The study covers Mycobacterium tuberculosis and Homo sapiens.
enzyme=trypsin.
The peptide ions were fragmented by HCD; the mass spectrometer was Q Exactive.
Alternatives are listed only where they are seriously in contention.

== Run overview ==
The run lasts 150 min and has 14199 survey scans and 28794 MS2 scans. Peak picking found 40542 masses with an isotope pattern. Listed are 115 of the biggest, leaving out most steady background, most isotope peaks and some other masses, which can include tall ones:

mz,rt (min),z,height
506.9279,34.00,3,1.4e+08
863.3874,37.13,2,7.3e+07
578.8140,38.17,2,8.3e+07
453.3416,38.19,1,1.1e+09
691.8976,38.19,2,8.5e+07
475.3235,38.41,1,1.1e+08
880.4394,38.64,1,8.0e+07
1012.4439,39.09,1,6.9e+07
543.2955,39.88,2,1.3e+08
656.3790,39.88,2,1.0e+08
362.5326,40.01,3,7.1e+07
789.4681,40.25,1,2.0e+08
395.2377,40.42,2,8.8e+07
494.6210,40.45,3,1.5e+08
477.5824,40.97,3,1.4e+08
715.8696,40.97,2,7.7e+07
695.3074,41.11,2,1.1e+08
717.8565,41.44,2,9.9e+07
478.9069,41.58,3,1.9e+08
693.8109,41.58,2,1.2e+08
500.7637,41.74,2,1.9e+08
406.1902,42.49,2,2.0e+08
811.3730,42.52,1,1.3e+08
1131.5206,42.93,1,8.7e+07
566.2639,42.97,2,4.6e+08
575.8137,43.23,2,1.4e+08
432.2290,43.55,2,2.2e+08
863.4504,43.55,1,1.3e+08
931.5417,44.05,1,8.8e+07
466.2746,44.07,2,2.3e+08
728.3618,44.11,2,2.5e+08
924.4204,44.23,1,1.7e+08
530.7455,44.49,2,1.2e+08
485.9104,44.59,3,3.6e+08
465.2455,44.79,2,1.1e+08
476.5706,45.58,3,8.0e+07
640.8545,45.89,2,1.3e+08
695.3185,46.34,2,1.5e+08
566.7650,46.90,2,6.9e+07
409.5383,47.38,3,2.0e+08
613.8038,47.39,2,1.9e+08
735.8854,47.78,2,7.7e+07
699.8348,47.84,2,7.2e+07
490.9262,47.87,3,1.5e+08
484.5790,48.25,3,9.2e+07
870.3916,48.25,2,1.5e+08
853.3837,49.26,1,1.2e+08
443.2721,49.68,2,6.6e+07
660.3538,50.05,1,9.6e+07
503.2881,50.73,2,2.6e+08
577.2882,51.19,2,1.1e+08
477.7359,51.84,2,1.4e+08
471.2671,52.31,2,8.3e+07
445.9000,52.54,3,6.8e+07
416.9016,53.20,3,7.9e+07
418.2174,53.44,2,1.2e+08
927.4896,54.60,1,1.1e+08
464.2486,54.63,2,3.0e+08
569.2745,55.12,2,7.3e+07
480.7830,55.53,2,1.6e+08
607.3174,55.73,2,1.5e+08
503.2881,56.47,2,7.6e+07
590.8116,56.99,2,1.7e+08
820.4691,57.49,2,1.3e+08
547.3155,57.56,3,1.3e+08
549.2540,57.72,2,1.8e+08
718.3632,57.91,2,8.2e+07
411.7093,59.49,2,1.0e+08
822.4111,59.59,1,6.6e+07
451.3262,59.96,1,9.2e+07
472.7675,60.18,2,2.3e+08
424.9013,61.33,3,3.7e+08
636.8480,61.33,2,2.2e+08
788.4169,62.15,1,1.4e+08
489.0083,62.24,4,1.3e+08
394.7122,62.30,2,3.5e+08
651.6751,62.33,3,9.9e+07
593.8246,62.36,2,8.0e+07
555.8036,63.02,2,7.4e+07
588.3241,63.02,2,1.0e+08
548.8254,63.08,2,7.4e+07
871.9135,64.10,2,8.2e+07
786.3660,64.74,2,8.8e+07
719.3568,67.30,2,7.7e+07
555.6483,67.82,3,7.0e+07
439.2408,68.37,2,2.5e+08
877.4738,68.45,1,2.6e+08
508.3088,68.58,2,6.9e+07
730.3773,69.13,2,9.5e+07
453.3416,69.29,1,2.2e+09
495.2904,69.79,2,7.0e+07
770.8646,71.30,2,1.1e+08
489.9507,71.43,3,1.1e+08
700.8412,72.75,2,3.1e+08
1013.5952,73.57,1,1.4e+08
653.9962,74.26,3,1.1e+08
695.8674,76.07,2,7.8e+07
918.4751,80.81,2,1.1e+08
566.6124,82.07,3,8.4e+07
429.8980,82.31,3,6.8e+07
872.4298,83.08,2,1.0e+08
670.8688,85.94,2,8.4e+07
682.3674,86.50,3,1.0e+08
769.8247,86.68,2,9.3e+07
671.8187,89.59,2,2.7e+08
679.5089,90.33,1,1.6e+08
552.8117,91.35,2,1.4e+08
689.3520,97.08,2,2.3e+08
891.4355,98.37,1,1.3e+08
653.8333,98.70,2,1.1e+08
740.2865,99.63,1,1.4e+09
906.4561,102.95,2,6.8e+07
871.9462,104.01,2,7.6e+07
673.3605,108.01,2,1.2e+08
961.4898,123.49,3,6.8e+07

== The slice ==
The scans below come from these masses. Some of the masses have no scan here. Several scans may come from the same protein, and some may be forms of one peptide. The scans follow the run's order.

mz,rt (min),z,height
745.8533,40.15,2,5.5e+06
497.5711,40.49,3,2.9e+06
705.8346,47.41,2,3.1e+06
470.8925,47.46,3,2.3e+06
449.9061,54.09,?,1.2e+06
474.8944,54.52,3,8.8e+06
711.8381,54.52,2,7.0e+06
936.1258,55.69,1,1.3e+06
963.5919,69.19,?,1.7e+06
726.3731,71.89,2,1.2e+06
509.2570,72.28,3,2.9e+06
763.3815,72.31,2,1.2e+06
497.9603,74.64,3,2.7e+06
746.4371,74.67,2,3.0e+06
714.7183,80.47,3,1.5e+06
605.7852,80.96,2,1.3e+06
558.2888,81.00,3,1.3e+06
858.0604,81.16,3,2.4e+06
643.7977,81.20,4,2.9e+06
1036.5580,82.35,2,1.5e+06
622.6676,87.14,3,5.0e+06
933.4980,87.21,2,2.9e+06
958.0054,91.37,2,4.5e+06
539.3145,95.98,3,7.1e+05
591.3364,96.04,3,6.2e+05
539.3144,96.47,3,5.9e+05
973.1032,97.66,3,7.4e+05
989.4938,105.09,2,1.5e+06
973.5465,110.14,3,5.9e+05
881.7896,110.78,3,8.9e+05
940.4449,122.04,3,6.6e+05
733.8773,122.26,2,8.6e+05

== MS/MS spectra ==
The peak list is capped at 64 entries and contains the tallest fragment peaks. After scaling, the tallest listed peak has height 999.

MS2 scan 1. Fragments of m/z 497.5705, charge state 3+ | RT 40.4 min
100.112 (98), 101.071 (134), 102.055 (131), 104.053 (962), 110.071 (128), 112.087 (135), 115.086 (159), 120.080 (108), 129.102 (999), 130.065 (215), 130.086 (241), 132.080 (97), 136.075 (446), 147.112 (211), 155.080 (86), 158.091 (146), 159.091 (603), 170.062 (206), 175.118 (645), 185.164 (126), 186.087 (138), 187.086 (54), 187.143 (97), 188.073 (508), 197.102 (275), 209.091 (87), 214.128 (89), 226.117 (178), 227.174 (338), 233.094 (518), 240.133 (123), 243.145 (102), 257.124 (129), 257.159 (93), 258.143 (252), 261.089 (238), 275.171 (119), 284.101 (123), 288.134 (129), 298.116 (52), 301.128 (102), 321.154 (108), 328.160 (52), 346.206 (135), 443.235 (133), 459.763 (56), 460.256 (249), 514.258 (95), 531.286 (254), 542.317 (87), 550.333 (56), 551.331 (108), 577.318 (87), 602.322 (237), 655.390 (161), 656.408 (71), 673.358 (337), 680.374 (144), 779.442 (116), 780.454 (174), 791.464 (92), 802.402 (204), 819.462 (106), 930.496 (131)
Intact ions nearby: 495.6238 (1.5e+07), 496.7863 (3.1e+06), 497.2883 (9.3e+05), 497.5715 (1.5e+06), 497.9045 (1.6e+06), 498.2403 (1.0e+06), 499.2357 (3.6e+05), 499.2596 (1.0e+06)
Fragment assignments: [(147.112, "y(1)+"), (275.171, "y(2)+"), (346.206, "y(3)+"), (531.286, "y(5)+"), (602.322, "y(6)+"), (673.358, "y(7)+"), (802.402, "y(8)+"), (930.496, "y(9)+"), (261.089, "b(2)+"), (129.102, "y(1)-H2O+"), (130.086, "y(1)-NH3+"), (257.159, "y(2)-H2O+"), (258.143, "y(2)-NH3+"), (514.258, "y(5)-NH3+"), (233.094, "a(2)+"), (257.124, "internal AAN"), (328.160, "internal AAAN"), (101.071, "imm(Q)"), (102.055, "imm(E)"), (104.053, "imm(M)"), (159.091, "imm(W)")]
Proposed sequence: MEWNKEAAANAQK [0.99]
From: Cysteine-rich secretory protein 3 (CRISP3, P54108)

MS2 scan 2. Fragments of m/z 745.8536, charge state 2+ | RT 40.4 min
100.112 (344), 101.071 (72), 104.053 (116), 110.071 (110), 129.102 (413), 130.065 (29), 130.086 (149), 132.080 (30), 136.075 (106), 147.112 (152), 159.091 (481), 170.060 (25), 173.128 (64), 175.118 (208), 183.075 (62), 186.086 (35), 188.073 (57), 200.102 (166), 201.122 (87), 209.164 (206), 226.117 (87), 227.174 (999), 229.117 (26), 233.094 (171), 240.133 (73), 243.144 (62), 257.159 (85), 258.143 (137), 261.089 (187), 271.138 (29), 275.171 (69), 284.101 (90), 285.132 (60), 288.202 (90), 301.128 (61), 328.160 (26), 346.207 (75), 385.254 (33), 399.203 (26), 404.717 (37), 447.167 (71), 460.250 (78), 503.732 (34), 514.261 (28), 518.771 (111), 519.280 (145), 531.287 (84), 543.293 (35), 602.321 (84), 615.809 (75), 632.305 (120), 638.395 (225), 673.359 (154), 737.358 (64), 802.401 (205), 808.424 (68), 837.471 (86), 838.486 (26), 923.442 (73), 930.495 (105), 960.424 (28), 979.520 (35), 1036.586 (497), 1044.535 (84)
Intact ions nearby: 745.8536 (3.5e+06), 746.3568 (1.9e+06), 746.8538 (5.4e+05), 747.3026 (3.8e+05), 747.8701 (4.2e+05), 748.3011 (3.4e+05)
Same neutral mass as scan 1, in a different charge state and at about the same time. Shared peaks include that scan's y(1)+, y(2)+, y(3)+, y(5)+, y(6)+, y(7)+, y(8)+ and y(9)+.
Fragment assignments: [(147.112, "y(1)+"), (275.171, "y(2)+"), (346.207, "y(3)+"), (460.250, "y(4)+"), (531.287, "y(5)+"), (602.321, "y(6)+"), (673.359, "y(7)+"), (802.401, "y(8)+"), (930.495, "y(9)+"), (1044.535, "y(10)+"), (615.809, "y(11)++"), (261.089, "b(2)+"), (447.167, "b(3)+"), (960.424, "b(8)+"), (129.102, "y(1)-H2O+"), (130.086, "y(1)-NH3+"), (257.159, "y(2)-H2O+"), (258.143, "y(2)-NH3+"), (514.261, "y(5)-NH3+"), (233.094, "a(2)+"), (328.160, "internal AAAN"), (101.071, "imm(Q)"), (104.053, "imm(M)"), (159.091, "imm(W)")]
Proposed sequence: MEWNKEAAANAQK [0.99]
From: Cysteine-rich secretory protein 3 (CRISP3, P54108)

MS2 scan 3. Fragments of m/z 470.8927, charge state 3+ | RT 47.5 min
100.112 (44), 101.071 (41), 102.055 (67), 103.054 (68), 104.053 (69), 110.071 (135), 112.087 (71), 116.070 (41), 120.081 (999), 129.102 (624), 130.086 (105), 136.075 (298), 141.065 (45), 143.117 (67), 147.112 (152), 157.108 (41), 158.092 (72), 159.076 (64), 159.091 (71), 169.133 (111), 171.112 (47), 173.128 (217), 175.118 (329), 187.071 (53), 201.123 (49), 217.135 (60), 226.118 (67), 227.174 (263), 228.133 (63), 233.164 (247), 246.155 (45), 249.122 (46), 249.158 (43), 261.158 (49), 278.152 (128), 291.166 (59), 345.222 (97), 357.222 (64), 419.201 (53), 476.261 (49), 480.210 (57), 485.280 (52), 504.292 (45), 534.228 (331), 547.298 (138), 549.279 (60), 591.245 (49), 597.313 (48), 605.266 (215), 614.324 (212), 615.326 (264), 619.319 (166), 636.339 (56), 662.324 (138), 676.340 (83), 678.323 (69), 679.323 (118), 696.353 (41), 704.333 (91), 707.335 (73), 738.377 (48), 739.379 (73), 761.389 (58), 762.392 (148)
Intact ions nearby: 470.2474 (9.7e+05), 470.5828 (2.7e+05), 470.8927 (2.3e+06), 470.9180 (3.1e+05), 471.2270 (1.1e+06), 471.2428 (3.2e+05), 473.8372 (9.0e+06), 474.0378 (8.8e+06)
Fragment assignments: [(147.112, "y(1)+"), (278.152, "y(2)+"), (480.210, "y(4)+"), (707.335, "y(6)+"), (419.201, "b(3)+"), (534.228, "b(4)+"), (605.266, "b(5)+"), (704.333, "b(6)+"), (129.102, "y(1)-H2O+"), (130.086, "y(1)-NH3+"), (591.245, "y(5)-NH3+"), (676.340, "a(6)+"), (101.071, "imm(Q)"), (104.053, "imm(M)"), (112.087, "imm(R-NH3)"), (120.081, "imm(F)")]
Proposed sequence: RFDDAVVQSDMK [0.99]
From: Heat shock cognate 71 kDa protein (HSPA8, P11142)

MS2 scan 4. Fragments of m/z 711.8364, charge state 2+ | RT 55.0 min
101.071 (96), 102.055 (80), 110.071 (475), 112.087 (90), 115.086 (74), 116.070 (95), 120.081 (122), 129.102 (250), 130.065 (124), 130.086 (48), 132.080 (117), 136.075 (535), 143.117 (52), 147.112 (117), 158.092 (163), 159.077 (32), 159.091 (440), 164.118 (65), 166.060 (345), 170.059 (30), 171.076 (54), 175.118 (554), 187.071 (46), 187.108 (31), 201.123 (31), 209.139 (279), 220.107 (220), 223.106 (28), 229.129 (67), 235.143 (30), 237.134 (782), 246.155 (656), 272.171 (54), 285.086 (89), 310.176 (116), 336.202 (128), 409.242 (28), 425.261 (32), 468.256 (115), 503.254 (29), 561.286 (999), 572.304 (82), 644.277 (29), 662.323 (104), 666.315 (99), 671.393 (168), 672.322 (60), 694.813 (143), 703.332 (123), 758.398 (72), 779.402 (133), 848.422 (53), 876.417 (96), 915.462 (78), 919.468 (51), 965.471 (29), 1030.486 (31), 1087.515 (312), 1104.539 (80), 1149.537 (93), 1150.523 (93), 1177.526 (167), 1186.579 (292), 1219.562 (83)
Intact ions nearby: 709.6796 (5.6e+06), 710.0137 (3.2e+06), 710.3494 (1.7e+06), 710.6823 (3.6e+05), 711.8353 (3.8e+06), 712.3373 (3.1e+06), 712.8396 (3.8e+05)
Fragment assignments: [(175.118, "y(1)+"), (246.155, "y(2)+"), (503.254, "y(4)+"), (666.315, "y(5)+"), (779.402, "y(6)+"), (468.256, "y(7)++"), (561.286, "y(9)++"), (644.277, "b(5)+"), (1177.526, "b(9)+"), (158.092, "y(1)-NH3+"), (229.129, "y(2)-NH3+"), (1104.539, "y(9)-NH3+"), (1219.562, "y(10)-NH3+"), (703.332, "p-NH3++"), (159.077, "internal GE-CO"), (187.071, "internal GE"), (101.071, "imm(Q)"), (102.055, "imm(E)"), (112.087, "imm(R-NH3)"), (136.075, "imm(Y)"), (159.091, "imm(W)")]
Proposed sequence: WDGERLYQEAR [0.99]
From: Myeloperoxidase (MPO, P05164)

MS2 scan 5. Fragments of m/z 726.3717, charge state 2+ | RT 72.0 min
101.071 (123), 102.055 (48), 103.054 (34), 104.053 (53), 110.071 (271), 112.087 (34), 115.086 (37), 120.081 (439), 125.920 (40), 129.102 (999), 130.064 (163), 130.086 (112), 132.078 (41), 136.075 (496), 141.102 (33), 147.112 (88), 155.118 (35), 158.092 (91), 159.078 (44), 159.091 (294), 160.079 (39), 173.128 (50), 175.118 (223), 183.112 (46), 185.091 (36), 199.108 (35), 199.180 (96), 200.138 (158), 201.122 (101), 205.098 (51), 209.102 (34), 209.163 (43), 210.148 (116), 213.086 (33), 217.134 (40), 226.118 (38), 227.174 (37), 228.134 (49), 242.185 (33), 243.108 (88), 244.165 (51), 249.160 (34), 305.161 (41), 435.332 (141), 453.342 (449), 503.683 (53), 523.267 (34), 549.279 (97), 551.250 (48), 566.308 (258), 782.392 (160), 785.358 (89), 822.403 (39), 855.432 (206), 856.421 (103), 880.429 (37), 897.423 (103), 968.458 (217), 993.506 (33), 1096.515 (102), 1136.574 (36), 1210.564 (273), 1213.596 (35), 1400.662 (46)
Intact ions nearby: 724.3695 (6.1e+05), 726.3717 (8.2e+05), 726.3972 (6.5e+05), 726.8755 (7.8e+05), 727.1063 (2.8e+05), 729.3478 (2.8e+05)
Fragment assignments: [(175.118, "y(1)+"), (566.308, "y(4)+"), (782.392, "y(6)+"), (897.423, "y(7)+"), (968.458, "y(8)+"), (1096.515, "y(9)+"), (1210.564, "y(10)+"), (242.185, "b(2)+"), (158.092, "y(1)-NH3+"), (305.161, "y(2)-NH3+"), (549.279, "y(4)-NH3+"), (101.071, "imm(Q)"), (112.087, "imm(R-NH3)"), (120.081, "imm(F)")]
Proposed sequence: IKNQADCIPFFR [0.95]
From: Myeloperoxidase (MPO, P05164)

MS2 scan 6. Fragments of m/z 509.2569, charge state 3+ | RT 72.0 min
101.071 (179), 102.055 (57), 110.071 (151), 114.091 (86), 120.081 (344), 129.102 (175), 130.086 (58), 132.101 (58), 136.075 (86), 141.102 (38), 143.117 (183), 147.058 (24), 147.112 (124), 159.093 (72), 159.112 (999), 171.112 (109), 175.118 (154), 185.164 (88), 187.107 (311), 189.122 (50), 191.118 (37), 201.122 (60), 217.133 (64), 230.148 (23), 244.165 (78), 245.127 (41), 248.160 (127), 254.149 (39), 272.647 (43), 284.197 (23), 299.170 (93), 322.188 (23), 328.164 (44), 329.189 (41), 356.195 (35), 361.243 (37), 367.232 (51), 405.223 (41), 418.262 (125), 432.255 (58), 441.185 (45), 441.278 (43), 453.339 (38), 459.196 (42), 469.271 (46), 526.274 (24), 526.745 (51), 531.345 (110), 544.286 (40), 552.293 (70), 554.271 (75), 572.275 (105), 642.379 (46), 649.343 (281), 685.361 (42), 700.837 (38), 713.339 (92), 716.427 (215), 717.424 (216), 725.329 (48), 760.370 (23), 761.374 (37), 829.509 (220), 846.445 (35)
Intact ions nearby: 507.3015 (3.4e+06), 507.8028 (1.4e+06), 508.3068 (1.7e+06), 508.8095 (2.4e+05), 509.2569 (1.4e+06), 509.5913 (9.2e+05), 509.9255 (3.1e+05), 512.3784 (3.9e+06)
Fragment assignments: [(175.118, "y(1)+"), (322.188, "y(2)+"), (713.339, "y(5)+"), (459.196, "b(4)+"), (572.275, "b(5)+"), (685.361, "b(6)+"), (405.223, "y(3)-CH4SO+"), (552.293, "y(4)-CH4SO+"), (649.343, "y(5)-CH4SO+"), (441.185, "b(4)-H2O+"), (554.271, "b(5)-H2O+"), (544.286, "a(5)+"), (101.071, "imm(Q)"), (110.071, "imm(H)"), (120.081, "imm(F)"), (136.075, "imm(Y)")]
Proposed sequence: YGHTLIQPFM[Oxidation]FR [0.99]
From: Myeloperoxidase (MPO, P05164)
Likely co-fragmented peptide: SVLGQLGITK (2+), giving y(1)+ 147.112, b(2)+ 187.107, y(2)+ 248.160, y(3)+ 361.243, y(4)+ 418.262, y(5)+ 531.345, y(7)+ 716.427, y(8)+ 829.509

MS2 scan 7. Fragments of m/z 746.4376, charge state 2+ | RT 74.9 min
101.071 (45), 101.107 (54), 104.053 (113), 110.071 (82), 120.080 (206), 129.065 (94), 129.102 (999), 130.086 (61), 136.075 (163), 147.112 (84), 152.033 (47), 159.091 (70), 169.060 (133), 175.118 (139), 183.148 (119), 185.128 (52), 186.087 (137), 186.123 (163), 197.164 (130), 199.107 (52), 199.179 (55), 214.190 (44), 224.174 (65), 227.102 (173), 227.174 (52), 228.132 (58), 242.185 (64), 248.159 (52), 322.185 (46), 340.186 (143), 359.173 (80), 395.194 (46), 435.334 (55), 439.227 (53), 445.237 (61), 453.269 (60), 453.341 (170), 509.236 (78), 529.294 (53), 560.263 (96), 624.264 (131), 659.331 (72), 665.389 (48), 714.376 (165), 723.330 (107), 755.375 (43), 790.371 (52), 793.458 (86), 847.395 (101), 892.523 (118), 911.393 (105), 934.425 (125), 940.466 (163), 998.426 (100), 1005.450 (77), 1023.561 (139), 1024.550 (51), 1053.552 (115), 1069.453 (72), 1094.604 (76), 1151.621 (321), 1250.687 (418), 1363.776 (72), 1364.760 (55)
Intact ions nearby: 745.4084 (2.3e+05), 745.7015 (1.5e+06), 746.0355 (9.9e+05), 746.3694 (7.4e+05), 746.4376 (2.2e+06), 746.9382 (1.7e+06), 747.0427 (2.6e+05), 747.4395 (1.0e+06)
Fragment assignments: [(175.118, "y(1)+"), (439.227, "y(3)+"), (665.389, "y(5)+"), (793.458, "y(6)+"), (892.523, "y(7)+"), (1023.561, "y(8)+"), (1094.604, "y(9)+"), (1151.621, "y(10)+"), (1250.687, "y(11)+"), (1363.776, "y(12)+"), (242.185, "b(2)+"), (224.174, "b(2)-H2O+"), (101.107, "a(1)+"), (214.190, "a(2)+"), (228.132, "internal VGA"), (359.173, "internal MVQ"), (101.071, "imm(Q)"), (104.053, "imm(M)"), (136.075, "imm(Y)")]
Proposed sequence: KIVGAMVQIITYR [0.99]
From: Myeloperoxidase (MPO, P05164)

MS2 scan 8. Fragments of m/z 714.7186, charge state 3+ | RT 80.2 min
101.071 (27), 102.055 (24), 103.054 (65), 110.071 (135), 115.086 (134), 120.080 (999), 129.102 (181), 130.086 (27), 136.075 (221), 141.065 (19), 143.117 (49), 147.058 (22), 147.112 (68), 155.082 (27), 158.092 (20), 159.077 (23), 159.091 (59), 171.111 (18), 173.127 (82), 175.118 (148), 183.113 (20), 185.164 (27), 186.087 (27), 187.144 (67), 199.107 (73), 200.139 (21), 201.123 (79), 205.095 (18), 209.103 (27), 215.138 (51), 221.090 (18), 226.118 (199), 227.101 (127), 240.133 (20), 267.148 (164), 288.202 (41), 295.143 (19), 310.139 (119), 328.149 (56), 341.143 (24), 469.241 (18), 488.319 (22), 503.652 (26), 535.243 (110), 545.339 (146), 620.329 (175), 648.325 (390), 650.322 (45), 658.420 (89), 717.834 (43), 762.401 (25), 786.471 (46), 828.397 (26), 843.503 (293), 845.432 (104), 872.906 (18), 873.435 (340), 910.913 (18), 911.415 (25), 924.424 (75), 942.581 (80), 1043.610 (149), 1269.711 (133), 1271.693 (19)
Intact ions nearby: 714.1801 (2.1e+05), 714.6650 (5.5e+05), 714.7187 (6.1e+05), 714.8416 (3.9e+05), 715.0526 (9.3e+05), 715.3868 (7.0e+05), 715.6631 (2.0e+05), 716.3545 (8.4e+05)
Fragment assignments: [(175.118, "y(1)+"), (288.202, "y(2)+"), (488.319, "y(4)+"), (545.339, "y(5)+"), (658.420, "y(6)+"), (786.471, "y(7)+"), (843.503, "y(8)+"), (1043.610, "y(10)+"), (1269.711, "y(12)+"), (535.243, "b(4)+"), (648.325, "b(5)+"), (873.435, "b(7)+"), (650.322, "b(11)++"), (158.092, "y(1)-NH3+"), (620.329, "a(5)+"), (141.065, "internal GT-H2O"), (143.117, "internal GL-CO"), (159.077, "internal GT"), (171.111, "internal GL"), (173.127, "internal TV-CO"), (183.113, "internal TV-H2O"), (186.087, "internal GQ"), (199.107, "internal PE-CO"), (201.123, "internal TV"), (226.118, "internal PQ"), (227.101, "internal PE"), (310.139, "internal PET-H2O"), (328.149, "internal PET"), (101.071, "imm(Q)"), (102.055, "imm(E)"), (120.080, "imm(F)")]
Proposed sequence: RFC[Propionamide]GLPQPETVGQLGTVLR [0.70]
From: Myeloperoxidase (MPO, P05164), if the peptide is right

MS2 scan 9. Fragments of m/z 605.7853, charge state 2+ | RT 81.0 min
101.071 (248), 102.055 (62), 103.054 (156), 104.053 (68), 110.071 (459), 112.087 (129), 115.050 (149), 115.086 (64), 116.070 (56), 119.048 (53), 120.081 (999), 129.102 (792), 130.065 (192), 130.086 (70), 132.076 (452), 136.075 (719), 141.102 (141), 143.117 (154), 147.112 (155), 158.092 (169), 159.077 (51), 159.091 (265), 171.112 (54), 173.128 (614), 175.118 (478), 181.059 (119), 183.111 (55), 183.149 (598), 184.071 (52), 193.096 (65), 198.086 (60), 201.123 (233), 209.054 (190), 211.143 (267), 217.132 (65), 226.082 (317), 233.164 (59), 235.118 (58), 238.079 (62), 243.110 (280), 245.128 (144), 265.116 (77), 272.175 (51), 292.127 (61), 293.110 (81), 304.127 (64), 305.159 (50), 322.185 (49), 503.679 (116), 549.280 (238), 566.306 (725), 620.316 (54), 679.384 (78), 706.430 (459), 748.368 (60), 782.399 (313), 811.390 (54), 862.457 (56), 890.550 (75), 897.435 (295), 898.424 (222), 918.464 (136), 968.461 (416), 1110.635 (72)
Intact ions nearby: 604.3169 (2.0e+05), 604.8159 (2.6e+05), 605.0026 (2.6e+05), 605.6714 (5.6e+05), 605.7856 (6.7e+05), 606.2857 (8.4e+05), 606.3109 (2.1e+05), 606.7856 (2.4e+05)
Against scan 5, this peptide measures about 241.17 Da lighter. The peaks in common include that scan's y(1)+, y(4)+, y(6)+, y(7)+ and y(8)+.
Fragment assignments: [(175.118, "y(1)+"), (322.185, "y(2)+"), (566.306, "y(4)+"), (679.384, "y(5)+"), (782.399, "y(6)+"), (897.435, "y(7)+"), (968.461, "y(8)+"), (243.110, "b(2)+"), (158.092, "y(1)-NH3+"), (305.159, "y(2)-NH3+"), (549.280, "y(4)-NH3+"), (226.082, "b(2)-NH3+"), (101.071, "imm(Q)"), (112.087, "imm(R-NH3)"), (120.081, "imm(F)")]
Proposed sequence: NQADCIPFFR [0.99]
From: Myeloperoxidase (MPO, P05164)

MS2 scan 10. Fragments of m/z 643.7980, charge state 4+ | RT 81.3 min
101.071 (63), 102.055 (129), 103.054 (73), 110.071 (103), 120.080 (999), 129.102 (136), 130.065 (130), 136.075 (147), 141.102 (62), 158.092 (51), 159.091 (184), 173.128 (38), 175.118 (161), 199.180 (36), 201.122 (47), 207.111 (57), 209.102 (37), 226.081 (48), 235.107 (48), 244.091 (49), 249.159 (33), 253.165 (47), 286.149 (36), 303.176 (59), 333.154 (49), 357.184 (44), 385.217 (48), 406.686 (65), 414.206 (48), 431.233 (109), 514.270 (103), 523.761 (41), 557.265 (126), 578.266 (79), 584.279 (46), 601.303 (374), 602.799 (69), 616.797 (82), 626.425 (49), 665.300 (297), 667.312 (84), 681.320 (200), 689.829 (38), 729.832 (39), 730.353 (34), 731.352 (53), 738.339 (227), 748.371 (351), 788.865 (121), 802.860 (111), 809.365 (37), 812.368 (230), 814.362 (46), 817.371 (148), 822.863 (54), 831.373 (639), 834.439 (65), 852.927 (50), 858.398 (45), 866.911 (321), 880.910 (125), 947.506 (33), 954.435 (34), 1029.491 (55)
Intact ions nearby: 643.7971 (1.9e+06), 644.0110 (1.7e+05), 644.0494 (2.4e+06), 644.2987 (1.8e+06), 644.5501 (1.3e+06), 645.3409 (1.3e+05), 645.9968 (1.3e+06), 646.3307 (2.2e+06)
Fragment assignments: [(175.118, "y(1)+"), (303.176, "y(2)+"), (431.233, "y(3)+"), (578.266, "y(4)+"), (665.300, "y(5)+"), (333.154, "y(5)++"), (812.368, "y(6)+"), (406.686, "y(6)++"), (385.217, "b(3)+"), (557.265, "b(5)+"), (357.184, "b(6)++"), (523.761, "b(8)++"), (616.797, "b(9)++"), (681.320, "b(10)++"), (738.339, "b(11)++"), (802.860, "b(12)++"), (831.373, "b(13)++"), (880.910, "b(14)++"), (954.435, "b(15)++"), (158.092, "y(1)-NH3+"), (286.149, "y(2)-NH3+"), (414.206, "y(3)-NH3+"), (514.270, "y(4)-CH4SO+"), (601.303, "y(5)-CH4SO+"), (748.371, "y(6)-CH4SO+"), (253.165, "b(2)-NH3+"), (1029.491, "b(8)-NH3+"), (729.832, "b(11)-NH3++"), (822.863, "b(13)-NH3++"), (207.111, "internal FS-CO"), (226.081, "internal EN-H2O"), (235.107, "internal FS"), (244.091, "internal EN"), (101.071, "imm(Q)"), (102.055, "imm(E)"), (120.080, "imm(F)"), (159.091, "imm(W)")]
Proposed sequence: LRDGDRFWWENEGVFSM[Oxidation]QQR [0.99]
From: Myeloperoxidase (MPO, P05164)

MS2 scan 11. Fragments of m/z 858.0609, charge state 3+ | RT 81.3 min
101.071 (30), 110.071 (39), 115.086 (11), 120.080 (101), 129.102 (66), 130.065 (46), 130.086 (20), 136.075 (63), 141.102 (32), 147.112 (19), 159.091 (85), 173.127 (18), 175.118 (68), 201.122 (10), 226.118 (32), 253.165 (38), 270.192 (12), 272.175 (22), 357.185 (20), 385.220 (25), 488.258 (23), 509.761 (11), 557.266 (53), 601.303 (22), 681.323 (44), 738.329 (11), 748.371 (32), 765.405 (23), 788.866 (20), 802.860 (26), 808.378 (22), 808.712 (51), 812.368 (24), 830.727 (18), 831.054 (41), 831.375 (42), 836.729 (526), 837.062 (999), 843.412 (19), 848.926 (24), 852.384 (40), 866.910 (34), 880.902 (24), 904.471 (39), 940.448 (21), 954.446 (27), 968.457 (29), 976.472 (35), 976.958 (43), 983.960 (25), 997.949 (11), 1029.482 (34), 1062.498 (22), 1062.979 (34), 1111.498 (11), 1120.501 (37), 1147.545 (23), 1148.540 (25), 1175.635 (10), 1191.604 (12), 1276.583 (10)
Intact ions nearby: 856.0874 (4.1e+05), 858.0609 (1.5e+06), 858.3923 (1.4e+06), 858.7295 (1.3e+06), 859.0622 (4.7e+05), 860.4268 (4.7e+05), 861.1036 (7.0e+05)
Same neutral mass as scan 10, in a different charge state and at about the same time. Shared peaks include scan 10's b(6)++, b(10)++, b(12)++, b(13)++, b(14)++, b(15)++, y(1)+ and y(6)+.
Fragment assignments: [(175.118, "y(1)+"), (812.368, "y(6)+"), (968.457, "y(8)+"), (270.192, "b(2)+"), (385.220, "b(3)+"), (557.266, "b(5)+"), (357.185, "b(6)++"), (681.323, "b(10)++"), (802.860, "b(12)++"), (831.375, "b(13)++"), (880.902, "b(14)++"), (954.446, "b(15)++"), (997.949, "b(16)++"), (601.303, "y(5)-CH4SO+"), (748.371, "y(6)-CH4SO+"), (1147.545, "y(10)-CH4SO+"), (1276.583, "y(11)-CH4SO+"), (253.165, "b(2)-NH3+"), (843.412, "b(7)-NH3+"), (1029.482, "b(8)-NH3+"), (1062.979, "b(17)-NH3++"), (836.729, "p-CH4SO+++"), (852.384, "p-NH3+++"), (101.071, "imm(Q)"), (120.080, "imm(F)"), (159.091, "imm(W)"), (837.062, "p-CH4SO+++ iso1"), (1148.540, "y(10)-CH4SO+ iso1")]
Proposed sequence: LRDGDRFWWENEGVFSM[Oxidation]QQR [0.99]
From: Myeloperoxidase (MPO, P05164)

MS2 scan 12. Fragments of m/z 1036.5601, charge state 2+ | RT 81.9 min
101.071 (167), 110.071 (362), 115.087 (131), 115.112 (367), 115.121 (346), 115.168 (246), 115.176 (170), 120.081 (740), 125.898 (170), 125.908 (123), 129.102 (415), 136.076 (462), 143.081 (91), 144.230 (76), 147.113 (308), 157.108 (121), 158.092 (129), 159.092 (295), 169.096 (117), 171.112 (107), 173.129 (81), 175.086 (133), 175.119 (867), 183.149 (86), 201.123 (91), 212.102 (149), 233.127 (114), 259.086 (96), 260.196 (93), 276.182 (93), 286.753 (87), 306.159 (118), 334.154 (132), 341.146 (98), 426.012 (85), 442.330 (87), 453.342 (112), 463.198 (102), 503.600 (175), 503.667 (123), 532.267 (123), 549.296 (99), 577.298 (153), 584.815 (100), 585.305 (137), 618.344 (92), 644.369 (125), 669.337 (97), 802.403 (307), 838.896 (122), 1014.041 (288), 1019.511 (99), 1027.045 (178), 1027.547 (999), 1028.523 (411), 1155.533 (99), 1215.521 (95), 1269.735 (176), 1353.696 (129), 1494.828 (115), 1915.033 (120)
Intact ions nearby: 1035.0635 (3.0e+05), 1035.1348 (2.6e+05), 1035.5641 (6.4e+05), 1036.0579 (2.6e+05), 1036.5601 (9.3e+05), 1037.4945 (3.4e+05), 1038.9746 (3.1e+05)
Fragment assignments: [(175.119, "y(1)+"), (1269.735, "y(12)+"), (1494.828, "y(14)+"), (1915.033, "y(18)+"), (577.298, "b(5)+"), (802.403, "b(7)+"), (1028.523, "b(9)+"), (157.108, "y(1)-H2O+"), (158.092, "y(1)-NH3+"), (276.182, "a(2)+"), (549.296, "a(5)+"), (1027.045, "p-H2O++"), (1027.547, "p-NH3++"), (101.071, "imm(Q)"), (120.081, "imm(F)")]
Proposed sequence: RFCGLPQPETVGQLGTVLR as its M+1 isotope [0.60]
From: Myeloperoxidase (MPO, P05164), if the peptide is right

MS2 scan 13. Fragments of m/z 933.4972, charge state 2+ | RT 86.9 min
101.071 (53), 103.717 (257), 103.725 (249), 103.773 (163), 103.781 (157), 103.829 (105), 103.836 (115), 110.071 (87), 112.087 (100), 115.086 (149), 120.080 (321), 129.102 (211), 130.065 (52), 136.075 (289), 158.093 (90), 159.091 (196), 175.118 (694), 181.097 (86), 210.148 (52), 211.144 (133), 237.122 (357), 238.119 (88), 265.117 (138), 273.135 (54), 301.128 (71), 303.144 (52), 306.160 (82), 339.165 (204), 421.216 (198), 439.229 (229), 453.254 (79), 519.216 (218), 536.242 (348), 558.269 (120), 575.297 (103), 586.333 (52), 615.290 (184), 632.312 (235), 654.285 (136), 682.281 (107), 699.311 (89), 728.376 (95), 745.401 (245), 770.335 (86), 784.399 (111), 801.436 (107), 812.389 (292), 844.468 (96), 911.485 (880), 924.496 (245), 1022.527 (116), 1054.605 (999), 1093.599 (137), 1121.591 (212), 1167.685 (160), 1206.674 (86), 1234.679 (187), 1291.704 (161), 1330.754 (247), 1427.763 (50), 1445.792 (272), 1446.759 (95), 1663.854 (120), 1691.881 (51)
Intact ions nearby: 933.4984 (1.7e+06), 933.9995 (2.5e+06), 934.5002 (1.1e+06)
Fragment assignments: [(175.118, "y(1)+"), (306.160, "y(2)+"), (575.297, "y(5)+"), (632.312, "y(6)+"), (745.401, "y(7)+"), (844.468, "y(8)+"), (1054.605, "y(10)+"), (1167.685, "y(11)+"), (1330.754, "y(12)+"), (1445.792, "y(13)+"), (801.436, "y(14)++"), (265.117, "b(2)+"), (421.216, "b(3)+"), (536.242, "b(4)+"), (699.311, "b(5)+"), (812.389, "b(6)+"), (1022.527, "b(8)+"), (1121.591, "b(9)+"), (1234.679, "b(10)+"), (1291.704, "b(11)+"), (1691.881, "b(15)+"), (158.093, "y(1)-NH3+"), (558.269, "y(5)-NH3+"), (615.290, "y(6)-NH3+"), (728.376, "y(7)-NH3+"), (1427.763, "y(13)-H2O+"), (519.216, "b(4)-NH3+"), (682.281, "b(5)-NH3+"), (237.122, "a(2)+"), (784.399, "a(6)+"), (1093.599, "a(9)+"), (924.496, "p-H2O++"), (211.144, "internal LP"), (112.087, "imm(R-NH3)"), (136.075, "imm(Y)")]
Proposed sequence: TYRDYLPLVLGPTAMR [0.99]
From: Myeloperoxidase (MPO, P05164)

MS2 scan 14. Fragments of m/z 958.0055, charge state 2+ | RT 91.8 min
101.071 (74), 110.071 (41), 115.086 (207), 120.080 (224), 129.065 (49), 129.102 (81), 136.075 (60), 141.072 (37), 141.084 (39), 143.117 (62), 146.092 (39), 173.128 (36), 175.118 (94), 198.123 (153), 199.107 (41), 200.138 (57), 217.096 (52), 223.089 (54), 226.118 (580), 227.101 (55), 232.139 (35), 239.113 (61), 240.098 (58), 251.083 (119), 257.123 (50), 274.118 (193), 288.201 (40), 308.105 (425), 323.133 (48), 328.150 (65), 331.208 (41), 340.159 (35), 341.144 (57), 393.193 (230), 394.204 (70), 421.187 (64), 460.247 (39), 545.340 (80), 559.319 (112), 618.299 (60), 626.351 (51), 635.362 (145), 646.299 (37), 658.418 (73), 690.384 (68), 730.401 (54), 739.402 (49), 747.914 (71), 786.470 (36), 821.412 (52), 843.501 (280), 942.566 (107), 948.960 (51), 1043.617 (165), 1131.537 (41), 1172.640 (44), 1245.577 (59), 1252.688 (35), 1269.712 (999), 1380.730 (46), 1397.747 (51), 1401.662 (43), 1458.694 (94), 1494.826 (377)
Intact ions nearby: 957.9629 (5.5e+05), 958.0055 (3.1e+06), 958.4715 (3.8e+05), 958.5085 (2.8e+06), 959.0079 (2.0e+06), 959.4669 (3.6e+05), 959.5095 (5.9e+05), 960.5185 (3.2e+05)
Fragment assignments: [(175.118, "y(1)+"), (288.201, "y(2)+"), (545.340, "y(5)+"), (658.418, "y(6)+"), (786.470, "y(7)+"), (843.501, "y(8)+"), (942.566, "y(9)+"), (1043.617, "y(10)+"), (1269.712, "y(12)+"), (635.362, "y(12)++"), (1494.826, "y(14)+"), (747.914, "y(14)++"), (251.083, "b(2)+"), (308.105, "b(3)+"), (421.187, "b(4)+"), (646.299, "b(6)+"), (1252.688, "y(12)-NH3+"), (626.351, "y(12)-H2O++"), (1380.730, "y(13)-NH3+"), (690.384, "y(13)-H2O++"), (739.402, "y(14)-NH3++"), (223.089, "a(2)+"), (393.193, "a(4)+"), (198.123, "internal PQ-CO"), (199.107, "internal PE-CO"), (226.118, "internal PQ"), (227.101, "internal PE"), (328.150, "internal PET"), (101.071, "imm(Q)"), (120.080, "imm(F)")]
Proposed sequence: FCGLPQPETVGQLGTVLR [0.99]
From: Myeloperoxidase (MPO, P05164)

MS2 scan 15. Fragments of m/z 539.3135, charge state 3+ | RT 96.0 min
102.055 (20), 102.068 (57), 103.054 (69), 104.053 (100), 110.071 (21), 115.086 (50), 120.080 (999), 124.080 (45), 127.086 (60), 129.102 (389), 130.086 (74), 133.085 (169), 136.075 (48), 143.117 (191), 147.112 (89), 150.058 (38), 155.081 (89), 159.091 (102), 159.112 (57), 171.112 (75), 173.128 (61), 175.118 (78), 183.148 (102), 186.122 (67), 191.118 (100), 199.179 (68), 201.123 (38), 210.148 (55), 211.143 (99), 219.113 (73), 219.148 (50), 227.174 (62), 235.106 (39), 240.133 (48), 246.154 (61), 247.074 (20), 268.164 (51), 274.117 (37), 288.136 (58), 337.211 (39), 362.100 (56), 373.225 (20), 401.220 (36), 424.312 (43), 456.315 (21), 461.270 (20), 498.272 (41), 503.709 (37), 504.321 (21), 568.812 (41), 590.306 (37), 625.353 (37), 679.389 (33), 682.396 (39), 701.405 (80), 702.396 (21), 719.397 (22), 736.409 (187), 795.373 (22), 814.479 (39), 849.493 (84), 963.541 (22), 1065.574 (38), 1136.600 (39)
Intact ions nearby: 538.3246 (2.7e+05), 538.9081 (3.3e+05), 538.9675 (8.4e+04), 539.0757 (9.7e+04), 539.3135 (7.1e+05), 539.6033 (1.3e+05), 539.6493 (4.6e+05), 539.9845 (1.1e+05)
Fragment assignments: [(147.112, "y(1)+"), (679.389, "y(5)+"), (736.409, "y(6)+"), (849.493, "y(7)+"), (1065.574, "y(9)+"), (1136.600, "y(10)+"), (568.812, "y(10)++"), (625.353, "y(11)++"), (130.086, "y(1)-NH3+"), (719.397, "y(6)-NH3+"), (129.102, "a(2)+"), (268.164, "internal GPL"), (288.136, "internal LAC"), (401.220, "internal LLAC"), (498.272, "internal PLLAC"), (120.080, "imm(F)")]
Proposed sequence: VGPLLACIIGTQFRK [0.99]
From: Myeloperoxidase (MPO, P05164)

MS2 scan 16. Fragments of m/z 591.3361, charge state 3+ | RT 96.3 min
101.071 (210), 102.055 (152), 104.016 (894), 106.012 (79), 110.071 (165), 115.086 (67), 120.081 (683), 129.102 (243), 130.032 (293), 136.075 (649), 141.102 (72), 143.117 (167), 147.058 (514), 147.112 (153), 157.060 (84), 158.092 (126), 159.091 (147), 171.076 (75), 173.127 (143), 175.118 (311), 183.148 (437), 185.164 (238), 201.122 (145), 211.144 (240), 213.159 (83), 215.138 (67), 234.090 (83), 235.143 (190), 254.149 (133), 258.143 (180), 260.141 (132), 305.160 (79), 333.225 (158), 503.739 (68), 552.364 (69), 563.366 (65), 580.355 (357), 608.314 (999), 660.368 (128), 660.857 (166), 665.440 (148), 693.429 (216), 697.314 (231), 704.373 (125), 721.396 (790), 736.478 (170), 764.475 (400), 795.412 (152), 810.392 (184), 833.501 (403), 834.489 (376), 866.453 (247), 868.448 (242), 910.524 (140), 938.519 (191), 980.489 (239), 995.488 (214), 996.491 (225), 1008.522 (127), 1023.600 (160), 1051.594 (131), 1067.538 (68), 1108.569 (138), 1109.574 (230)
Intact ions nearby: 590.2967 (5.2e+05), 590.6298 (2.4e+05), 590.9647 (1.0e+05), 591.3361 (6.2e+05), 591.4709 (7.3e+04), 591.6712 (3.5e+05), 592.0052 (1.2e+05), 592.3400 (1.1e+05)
Fragment assignments: [(175.118, "y(1)+"), (608.314, "y(5)+"), (721.396, "y(6)+"), (834.489, "y(7)+"), (1008.522, "y(8)+"), (580.355, "b(6)+"), (764.475, "b(8)+"), (938.519, "b(9)+"), (1051.594, "b(10)+"), (158.092, "y(1)-NH3+"), (305.160, "y(2)-NH3+"), (704.373, "y(6)-NH3+"), (736.478, "a(8)+"), (910.524, "a(9)+"), (254.149, "internal VGP"), (101.071, "imm(Q)"), (120.081, "imm(F)")]
Proposed sequence: GRVGPLLAC[Propionamide]IIGTQFR [0.40]
From: Myeloperoxidase (MPO, P05164), if the peptide is right

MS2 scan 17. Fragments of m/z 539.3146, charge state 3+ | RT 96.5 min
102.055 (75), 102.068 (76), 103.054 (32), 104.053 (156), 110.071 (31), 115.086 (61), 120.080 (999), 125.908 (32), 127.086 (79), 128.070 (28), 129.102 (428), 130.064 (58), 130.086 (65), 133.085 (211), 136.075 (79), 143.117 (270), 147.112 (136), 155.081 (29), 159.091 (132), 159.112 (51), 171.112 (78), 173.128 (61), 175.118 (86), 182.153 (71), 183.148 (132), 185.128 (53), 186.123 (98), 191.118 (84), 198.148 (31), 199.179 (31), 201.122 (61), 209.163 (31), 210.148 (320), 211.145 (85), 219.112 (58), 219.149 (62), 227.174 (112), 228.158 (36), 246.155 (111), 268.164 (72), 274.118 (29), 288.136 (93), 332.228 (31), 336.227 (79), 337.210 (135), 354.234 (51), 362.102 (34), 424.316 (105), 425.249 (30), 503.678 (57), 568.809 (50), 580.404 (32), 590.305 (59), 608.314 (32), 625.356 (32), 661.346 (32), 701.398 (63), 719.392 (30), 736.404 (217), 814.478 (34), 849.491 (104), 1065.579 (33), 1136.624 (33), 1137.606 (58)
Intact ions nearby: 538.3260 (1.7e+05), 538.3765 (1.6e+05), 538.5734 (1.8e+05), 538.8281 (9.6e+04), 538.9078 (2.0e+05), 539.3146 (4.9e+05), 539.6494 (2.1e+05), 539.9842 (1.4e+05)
The same precursor as scan 15. Recurring here: scan 15's y(1)+, y(6)+, y(7)+, y(9)+, y(10)+, y(10)++ and y(11)++.
Fragment assignments: [(147.112, "y(1)+"), (736.404, "y(6)+"), (849.491, "y(7)+"), (425.249, "y(7)++"), (1065.579, "y(9)+"), (1136.624, "y(10)+"), (568.809, "y(10)++"), (625.356, "y(11)++"), (130.086, "y(1)-NH3+"), (129.102, "a(2)+"), (268.164, "internal GPL"), (288.136, "internal LAC"), (120.080, "imm(F)")]
Proposed sequence: VGPLLACIIGTQFRK [0.90]
From: Myeloperoxidase (MPO, P05164)

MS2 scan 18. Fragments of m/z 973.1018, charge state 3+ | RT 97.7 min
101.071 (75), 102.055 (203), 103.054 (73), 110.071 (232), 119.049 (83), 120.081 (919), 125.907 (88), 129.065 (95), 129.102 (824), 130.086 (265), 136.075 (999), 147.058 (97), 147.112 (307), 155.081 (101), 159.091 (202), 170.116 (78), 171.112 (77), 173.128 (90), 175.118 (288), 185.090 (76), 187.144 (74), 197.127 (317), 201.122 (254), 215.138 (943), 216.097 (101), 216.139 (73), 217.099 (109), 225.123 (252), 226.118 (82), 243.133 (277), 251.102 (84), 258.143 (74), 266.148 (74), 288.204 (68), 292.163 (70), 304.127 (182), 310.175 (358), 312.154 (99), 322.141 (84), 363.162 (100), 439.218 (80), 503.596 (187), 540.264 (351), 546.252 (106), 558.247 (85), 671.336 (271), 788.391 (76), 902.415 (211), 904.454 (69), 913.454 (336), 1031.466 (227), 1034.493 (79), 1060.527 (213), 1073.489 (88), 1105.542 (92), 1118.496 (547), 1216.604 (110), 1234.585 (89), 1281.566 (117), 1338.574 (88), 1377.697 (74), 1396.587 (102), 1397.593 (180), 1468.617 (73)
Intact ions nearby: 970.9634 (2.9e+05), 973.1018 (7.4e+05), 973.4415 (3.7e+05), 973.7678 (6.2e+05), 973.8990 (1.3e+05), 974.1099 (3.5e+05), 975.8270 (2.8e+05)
Fragment assignments: [(147.112, "y(1)+"), (310.175, "y(2)+"), (439.218, "y(3)+"), (540.264, "y(4)+"), (788.391, "y(6)+"), (902.415, "y(7)+"), (1031.466, "y(8)+"), (1118.496, "y(9)+"), (1281.566, "y(10)+"), (1396.587, "y(11)+"), (243.133, "b(2)+"), (1105.542, "b(10)+"), (1234.585, "b(11)+"), (129.102, "y(1)-H2O+"), (130.086, "y(1)-NH3+"), (292.163, "y(2)-H2O+"), (225.123, "b(2)-H2O+"), (312.154, "b(3)-H2O+"), (546.252, "b(5)-H2O+"), (102.055, "a(1)+"), (215.138, "a(2)+"), (173.128, "internal LS-CO"), (201.122, "internal LS"), (216.097, "internal NT"), (217.099, "internal LC"), (251.102, "internal YS"), (304.127, "internal SSF-H2O"), (322.141, "internal SSF"), (363.162, "internal NTF"), (101.071, "imm(Q)"), (120.081, "imm(F)"), (136.075, "imm(Y)"), (216.139, "a(2)+ iso1")]
Proposed sequence: ELSSFIDKGQELCADYSENTFTEYK [0.99]
From: Vitamin D-binding protein (GC, P02774)

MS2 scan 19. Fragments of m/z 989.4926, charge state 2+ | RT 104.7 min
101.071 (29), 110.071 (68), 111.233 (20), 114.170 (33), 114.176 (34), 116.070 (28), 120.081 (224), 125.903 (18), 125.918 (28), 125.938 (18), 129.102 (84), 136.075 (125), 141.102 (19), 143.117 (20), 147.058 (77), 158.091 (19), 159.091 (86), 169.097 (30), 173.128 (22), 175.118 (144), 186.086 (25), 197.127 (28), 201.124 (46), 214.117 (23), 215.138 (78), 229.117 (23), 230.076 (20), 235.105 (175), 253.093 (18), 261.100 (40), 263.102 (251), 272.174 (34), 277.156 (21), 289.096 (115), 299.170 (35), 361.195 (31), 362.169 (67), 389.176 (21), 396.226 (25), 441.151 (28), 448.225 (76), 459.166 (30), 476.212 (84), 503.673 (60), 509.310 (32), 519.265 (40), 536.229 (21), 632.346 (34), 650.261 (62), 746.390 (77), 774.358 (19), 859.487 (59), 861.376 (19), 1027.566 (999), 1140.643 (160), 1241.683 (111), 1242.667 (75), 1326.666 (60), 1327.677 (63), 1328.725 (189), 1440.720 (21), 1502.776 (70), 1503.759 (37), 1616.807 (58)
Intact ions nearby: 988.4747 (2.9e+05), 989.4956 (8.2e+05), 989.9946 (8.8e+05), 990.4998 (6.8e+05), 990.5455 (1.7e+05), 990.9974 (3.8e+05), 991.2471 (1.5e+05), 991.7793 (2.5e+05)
Fragment assignments: [(175.118, "y(1)+"), (361.195, "y(2)+"), (448.225, "y(3)+"), (519.265, "y(4)+"), (632.346, "y(5)+"), (746.390, "y(6)+"), (859.487, "y(7)+"), (1027.566, "y(9)+"), (1140.643, "y(10)+"), (1241.683, "y(11)+"), (1328.725, "y(12)+"), (1502.776, "y(13)+"), (1616.807, "y(14)+"), (263.102, "b(2)+"), (362.169, "b(3)+"), (476.212, "b(4)+"), (650.261, "b(5)+"), (158.091, "y(1)-NH3+"), (235.105, "a(2)+"), (141.102, "internal PA-CO"), (169.097, "internal PA"), (197.127, "internal TL-H2O"), (214.117, "internal VN"), (215.138, "internal TL"), (261.100, "internal NC[Propionamide]-CO"), (289.096, "internal NC[Propionamide]"), (299.170, "internal ALN"), (509.310, "internal PALNL"), (120.081, "imm(F)"), (159.091, "imm(W)")]
Proposed sequence: DFVNC[Propionamide]STLPALNLASWR [0.90]
From: Myeloperoxidase (MPO, P05164)

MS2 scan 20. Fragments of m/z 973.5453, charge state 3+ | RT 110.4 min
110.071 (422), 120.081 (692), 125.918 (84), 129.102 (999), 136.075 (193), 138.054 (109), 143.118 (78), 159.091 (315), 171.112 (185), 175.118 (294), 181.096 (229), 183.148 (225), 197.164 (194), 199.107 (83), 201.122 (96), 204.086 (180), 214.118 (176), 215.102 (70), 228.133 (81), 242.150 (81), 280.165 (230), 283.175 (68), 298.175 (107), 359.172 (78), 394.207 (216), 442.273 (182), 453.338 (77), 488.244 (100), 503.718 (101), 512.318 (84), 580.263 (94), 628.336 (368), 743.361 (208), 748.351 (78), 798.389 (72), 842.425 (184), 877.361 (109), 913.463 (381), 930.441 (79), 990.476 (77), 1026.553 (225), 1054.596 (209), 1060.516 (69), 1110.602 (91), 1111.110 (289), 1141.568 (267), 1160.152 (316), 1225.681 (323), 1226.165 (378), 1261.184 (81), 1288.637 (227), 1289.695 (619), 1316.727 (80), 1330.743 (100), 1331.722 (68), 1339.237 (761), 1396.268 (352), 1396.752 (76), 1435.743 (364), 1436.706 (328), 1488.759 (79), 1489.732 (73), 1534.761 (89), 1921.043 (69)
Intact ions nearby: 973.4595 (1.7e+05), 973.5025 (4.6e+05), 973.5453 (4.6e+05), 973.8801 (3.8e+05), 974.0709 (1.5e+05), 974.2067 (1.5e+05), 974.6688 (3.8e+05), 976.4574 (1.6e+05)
Compared with scan 13, this peptide measures about 1052.63 Da heavier. Recurring here: that scan's y(1)+, y(10)+ and y(12)+.
Fragment assignments: [(175.118, "y(1)+"), (1054.596, "y(10)+"), (1330.743, "y(12)+"), (1110.602, "y(19)++"), (1160.152, "y(20)++"), (1225.681, "y(21)++"), (1261.184, "y(22)++"), (1289.695, "y(23)++"), (1339.237, "y(24)++"), (228.133, "internal VGA"), (359.172, "internal MVQ"), (136.075, "imm(Y)")]
Proposed sequence: KIVGAMVQIITYRDYLPLVLGPTAMR [0.90]
From: Myeloperoxidase (MPO, P05164)
Likely co-fragmented peptide: VNPTVFFDIAVDGEPLGR (2+), giving b(2)+ 214.118, y(4)+ 442.273, y(6)+ 628.336, y(7)+ 743.361, y(10)+ 1026.553

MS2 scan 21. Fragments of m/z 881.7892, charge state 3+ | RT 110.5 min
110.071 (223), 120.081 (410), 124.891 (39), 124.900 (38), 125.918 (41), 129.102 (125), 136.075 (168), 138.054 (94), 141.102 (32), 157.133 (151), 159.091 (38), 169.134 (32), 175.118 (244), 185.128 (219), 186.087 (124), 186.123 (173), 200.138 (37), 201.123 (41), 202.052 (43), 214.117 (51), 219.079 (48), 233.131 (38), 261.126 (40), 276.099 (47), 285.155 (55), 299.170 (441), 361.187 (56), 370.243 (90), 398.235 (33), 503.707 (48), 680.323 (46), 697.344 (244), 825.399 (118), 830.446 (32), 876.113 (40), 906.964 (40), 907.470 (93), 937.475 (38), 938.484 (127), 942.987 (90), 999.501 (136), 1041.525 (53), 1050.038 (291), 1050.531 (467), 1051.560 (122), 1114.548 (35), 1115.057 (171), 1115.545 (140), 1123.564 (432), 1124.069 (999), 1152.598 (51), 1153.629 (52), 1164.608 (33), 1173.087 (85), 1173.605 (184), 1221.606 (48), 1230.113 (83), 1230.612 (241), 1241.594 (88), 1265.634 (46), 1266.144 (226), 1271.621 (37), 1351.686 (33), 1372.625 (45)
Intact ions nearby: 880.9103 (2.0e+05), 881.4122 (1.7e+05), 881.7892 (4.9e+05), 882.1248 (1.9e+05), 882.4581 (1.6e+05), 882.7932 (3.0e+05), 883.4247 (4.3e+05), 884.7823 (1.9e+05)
Fragment assignments: [(175.118, "y(1)+"), (697.344, "y(5)+"), (825.399, "y(6)+"), (938.484, "y(7)+"), (1051.560, "y(8)+"), (906.964, "y(14)++"), (999.501, "y(16)++"), (1050.038, "y(17)++"), (1123.564, "y(18)++"), (1173.087, "y(19)++"), (1230.113, "y(20)++"), (1265.634, "y(21)++"), (185.128, "b(2)+"), (299.170, "b(3)+"), (398.235, "b(4)+"), (680.323, "y(5)-NH3+"), (1041.525, "y(17)-NH3++"), (1114.548, "y(18)-H2O++"), (1115.057, "y(18)-NH3++"), (1221.606, "y(20)-NH3++"), (1152.598, "b(20)-H2O++"), (157.133, "a(2)+"), (370.243, "a(4)+"), (876.113, "p-NH3+++"), (186.087, "internal AN"), (186.123, "internal NV-CO"), (214.117, "internal NV"), (285.155, "internal ANV"), (361.187, "internal NVF"), (110.071, "imm(H)"), (120.081, "imm(F)"), (136.075, "imm(Y)"), (1050.531, "y(17)++ iso1"), (1124.069, "y(18)++ iso1")]
Proposed sequence: IANVFTNAFRYGHTLIQPFMFR [0.99]
From: Myeloperoxidase (MPO, P05164)

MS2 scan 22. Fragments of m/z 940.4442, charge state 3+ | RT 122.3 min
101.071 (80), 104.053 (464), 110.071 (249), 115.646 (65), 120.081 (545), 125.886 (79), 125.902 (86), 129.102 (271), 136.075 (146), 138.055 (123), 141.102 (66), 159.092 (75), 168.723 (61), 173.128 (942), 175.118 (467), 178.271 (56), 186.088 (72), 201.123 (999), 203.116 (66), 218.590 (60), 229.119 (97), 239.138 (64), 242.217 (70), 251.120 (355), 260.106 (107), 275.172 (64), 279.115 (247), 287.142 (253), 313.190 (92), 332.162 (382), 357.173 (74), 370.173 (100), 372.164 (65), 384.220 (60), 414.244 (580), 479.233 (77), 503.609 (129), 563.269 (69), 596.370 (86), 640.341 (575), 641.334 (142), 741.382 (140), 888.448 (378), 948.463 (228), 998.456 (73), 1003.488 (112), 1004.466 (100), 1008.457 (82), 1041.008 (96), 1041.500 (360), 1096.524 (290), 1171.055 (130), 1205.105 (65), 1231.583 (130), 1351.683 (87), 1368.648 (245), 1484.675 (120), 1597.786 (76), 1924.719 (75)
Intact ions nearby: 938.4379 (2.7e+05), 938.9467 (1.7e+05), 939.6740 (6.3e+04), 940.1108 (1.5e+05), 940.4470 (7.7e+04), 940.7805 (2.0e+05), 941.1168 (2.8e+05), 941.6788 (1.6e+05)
Fragment assignments: [(175.118, "y(1)+"), (414.244, "y(4)+"), (640.341, "y(6)+"), (741.382, "y(7)+"), (888.448, "y(8)+"), (1003.488, "y(9)+"), (1231.583, "y(11)+"), (1368.648, "y(12)+"), (948.463, "y(17)++"), (1041.500, "y(18)++"), (1171.055, "y(20)++"), (201.123, "b(2)+"), (332.162, "b(3)+"), (479.233, "b(4)+"), (1096.524, "y(19)-H2O++"), (173.128, "a(2)+"), (229.119, "internal LD"), (251.120, "internal MF-CO"), (260.106, "internal MQ"), (279.115, "internal MF"), (372.164, "internal QWG"), (101.071, "imm(Q)"), (104.053, "imm(M)"), (110.071, "imm(H)"), (120.081, "imm(F)"), (159.092, "imm(W)")]
Proposed sequence: SLMFMQWGQ[Deamidated]LLDHDLDFTPEPAAR [0.85]
From: Myeloperoxidase (MPO, P05164)

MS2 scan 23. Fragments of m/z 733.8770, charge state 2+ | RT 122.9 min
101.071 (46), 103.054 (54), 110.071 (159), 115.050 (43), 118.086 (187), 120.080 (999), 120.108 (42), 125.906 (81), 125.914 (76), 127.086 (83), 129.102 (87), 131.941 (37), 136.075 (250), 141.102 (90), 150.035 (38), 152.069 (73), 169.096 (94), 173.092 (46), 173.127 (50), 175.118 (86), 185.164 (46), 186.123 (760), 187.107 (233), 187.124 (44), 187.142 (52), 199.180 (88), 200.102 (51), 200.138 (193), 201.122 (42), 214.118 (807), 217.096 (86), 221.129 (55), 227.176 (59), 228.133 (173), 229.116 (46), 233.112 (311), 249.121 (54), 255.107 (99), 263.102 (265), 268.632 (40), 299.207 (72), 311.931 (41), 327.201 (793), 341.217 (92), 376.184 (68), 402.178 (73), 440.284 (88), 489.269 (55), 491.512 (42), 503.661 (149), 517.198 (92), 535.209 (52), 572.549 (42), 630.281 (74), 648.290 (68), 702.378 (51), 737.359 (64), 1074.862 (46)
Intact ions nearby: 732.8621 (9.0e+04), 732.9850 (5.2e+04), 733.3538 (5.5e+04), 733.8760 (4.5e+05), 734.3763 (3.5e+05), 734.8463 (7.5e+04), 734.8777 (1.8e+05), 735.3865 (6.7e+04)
Fragment assignments: [(118.086, "y(1)+"), (233.112, "y(2)+"), (214.118, "b(2)+"), (327.201, "b(3)+"), (440.284, "b(4)+"), (702.378, "b(6)+"), (186.123, "a(2)+"), (299.207, "a(3)+"), (115.050, "internal GG"), (199.180, "internal LI-CO"), (201.122, "internal DL-CO"), (221.129, "internal TF-CO"), (227.176, "internal LI"), (228.133, "internal LGG"), (229.116, "internal DL"), (249.121, "internal TF"), (263.102, "internal FD"), (376.184, "internal IFD"), (489.269, "internal LIFD"), (120.080, "imm(F)"), (187.124, "a(2)+ iso1")]
Proposed sequence: NVLIFDLGGGTFDV [0.85]
From: Heat shock cognate 71 kDa protein (HSPA8, P11142) (or a close relative)

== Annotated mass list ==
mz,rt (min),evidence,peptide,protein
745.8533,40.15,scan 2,MEWNKEAAANAQK,CRISP3
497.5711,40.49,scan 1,MEWNKEAAANAQK,CRISP3
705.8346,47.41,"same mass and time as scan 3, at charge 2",RFDDAVVQSDMK,HSPA8
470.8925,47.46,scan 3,RFDDAVVQSDMK,HSPA8
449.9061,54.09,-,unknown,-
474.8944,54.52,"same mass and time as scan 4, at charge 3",WDGERLYQEAR,MPO
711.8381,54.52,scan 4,WDGERLYQEAR,MPO
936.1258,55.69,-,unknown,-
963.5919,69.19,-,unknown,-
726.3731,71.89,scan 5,IKNQADCIPFFR,MPO
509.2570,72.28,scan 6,YGHTLIQPFM[Oxidation]FR,MPO
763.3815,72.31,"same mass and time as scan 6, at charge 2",YGHTLIQPFM[Oxidation]FR,MPO
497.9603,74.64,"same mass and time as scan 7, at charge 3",KIVGAMVQIITYR,MPO
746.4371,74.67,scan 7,KIVGAMVQIITYR,MPO
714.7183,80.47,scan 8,RFC[Propionamide]GLPQPETVGQLGTVLR (uncertain),"MPO, if the peptide is right"
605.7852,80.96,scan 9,NQADCIPFFR,MPO
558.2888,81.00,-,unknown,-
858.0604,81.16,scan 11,LRDGDRFWWENEGVFSM[Oxidation]QQR,MPO
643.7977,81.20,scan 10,LRDGDRFWWENEGVFSM[Oxidation]QQR,MPO
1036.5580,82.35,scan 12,RFCGLPQPETVGQLGTVLR as its M+1 isotope (uncertain),"MPO, if the peptide is right"
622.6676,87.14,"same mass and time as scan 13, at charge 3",TYRDYLPLVLGPTAMR,MPO
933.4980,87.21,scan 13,TYRDYLPLVLGPTAMR,MPO
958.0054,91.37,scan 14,FCGLPQPETVGQLGTVLR,MPO
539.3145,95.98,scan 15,VGPLLACIIGTQFRK,MPO
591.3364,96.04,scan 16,GRVGPLLAC[Propionamide]IIGTQFR (only a guess),"MPO, if the peptide is right"
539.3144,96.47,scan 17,VGPLLACIIGTQFRK,MPO
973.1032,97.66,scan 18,ELSSFIDKGQELCADYSENTFTEYK,GC
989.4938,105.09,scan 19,DFVNC[Propionamide]STLPALNLASWR,MPO
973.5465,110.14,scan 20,KIVGAMVQIITYRDYLPLVLGPTAMR,MPO
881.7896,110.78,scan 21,IANVFTNAFRYGHTLIQPFMFR,MPO
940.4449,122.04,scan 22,SLMFMQWGQ[Deamidated]LLDHDLDFTPEPAAR,MPO
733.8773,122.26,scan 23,NVLIFDLGGGTFDV,HSPA8 (or a close relative)

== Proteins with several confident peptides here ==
- Scans 3 and 23: 2 peptides of Heat shock cognate 71 kDa protein (HSPA8, P11142). These scans cover residues 77-88 and 194-207 of its 646 residues. 1 of the peptides could also come from a close relative.
- Scans 4, 5, 6, 7, 9, 10, 11, 13, 14, 15, 17, 19, 20, 21 and 22: 13 peptides of Myeloperoxidase (MPO, P05164). These scans cover residues 249-272, 303-314, 437-473, 490-511, 605-622, 657-691 and 726-742 of its 745 residues. Scans 8, 12 and 16 may belong here too.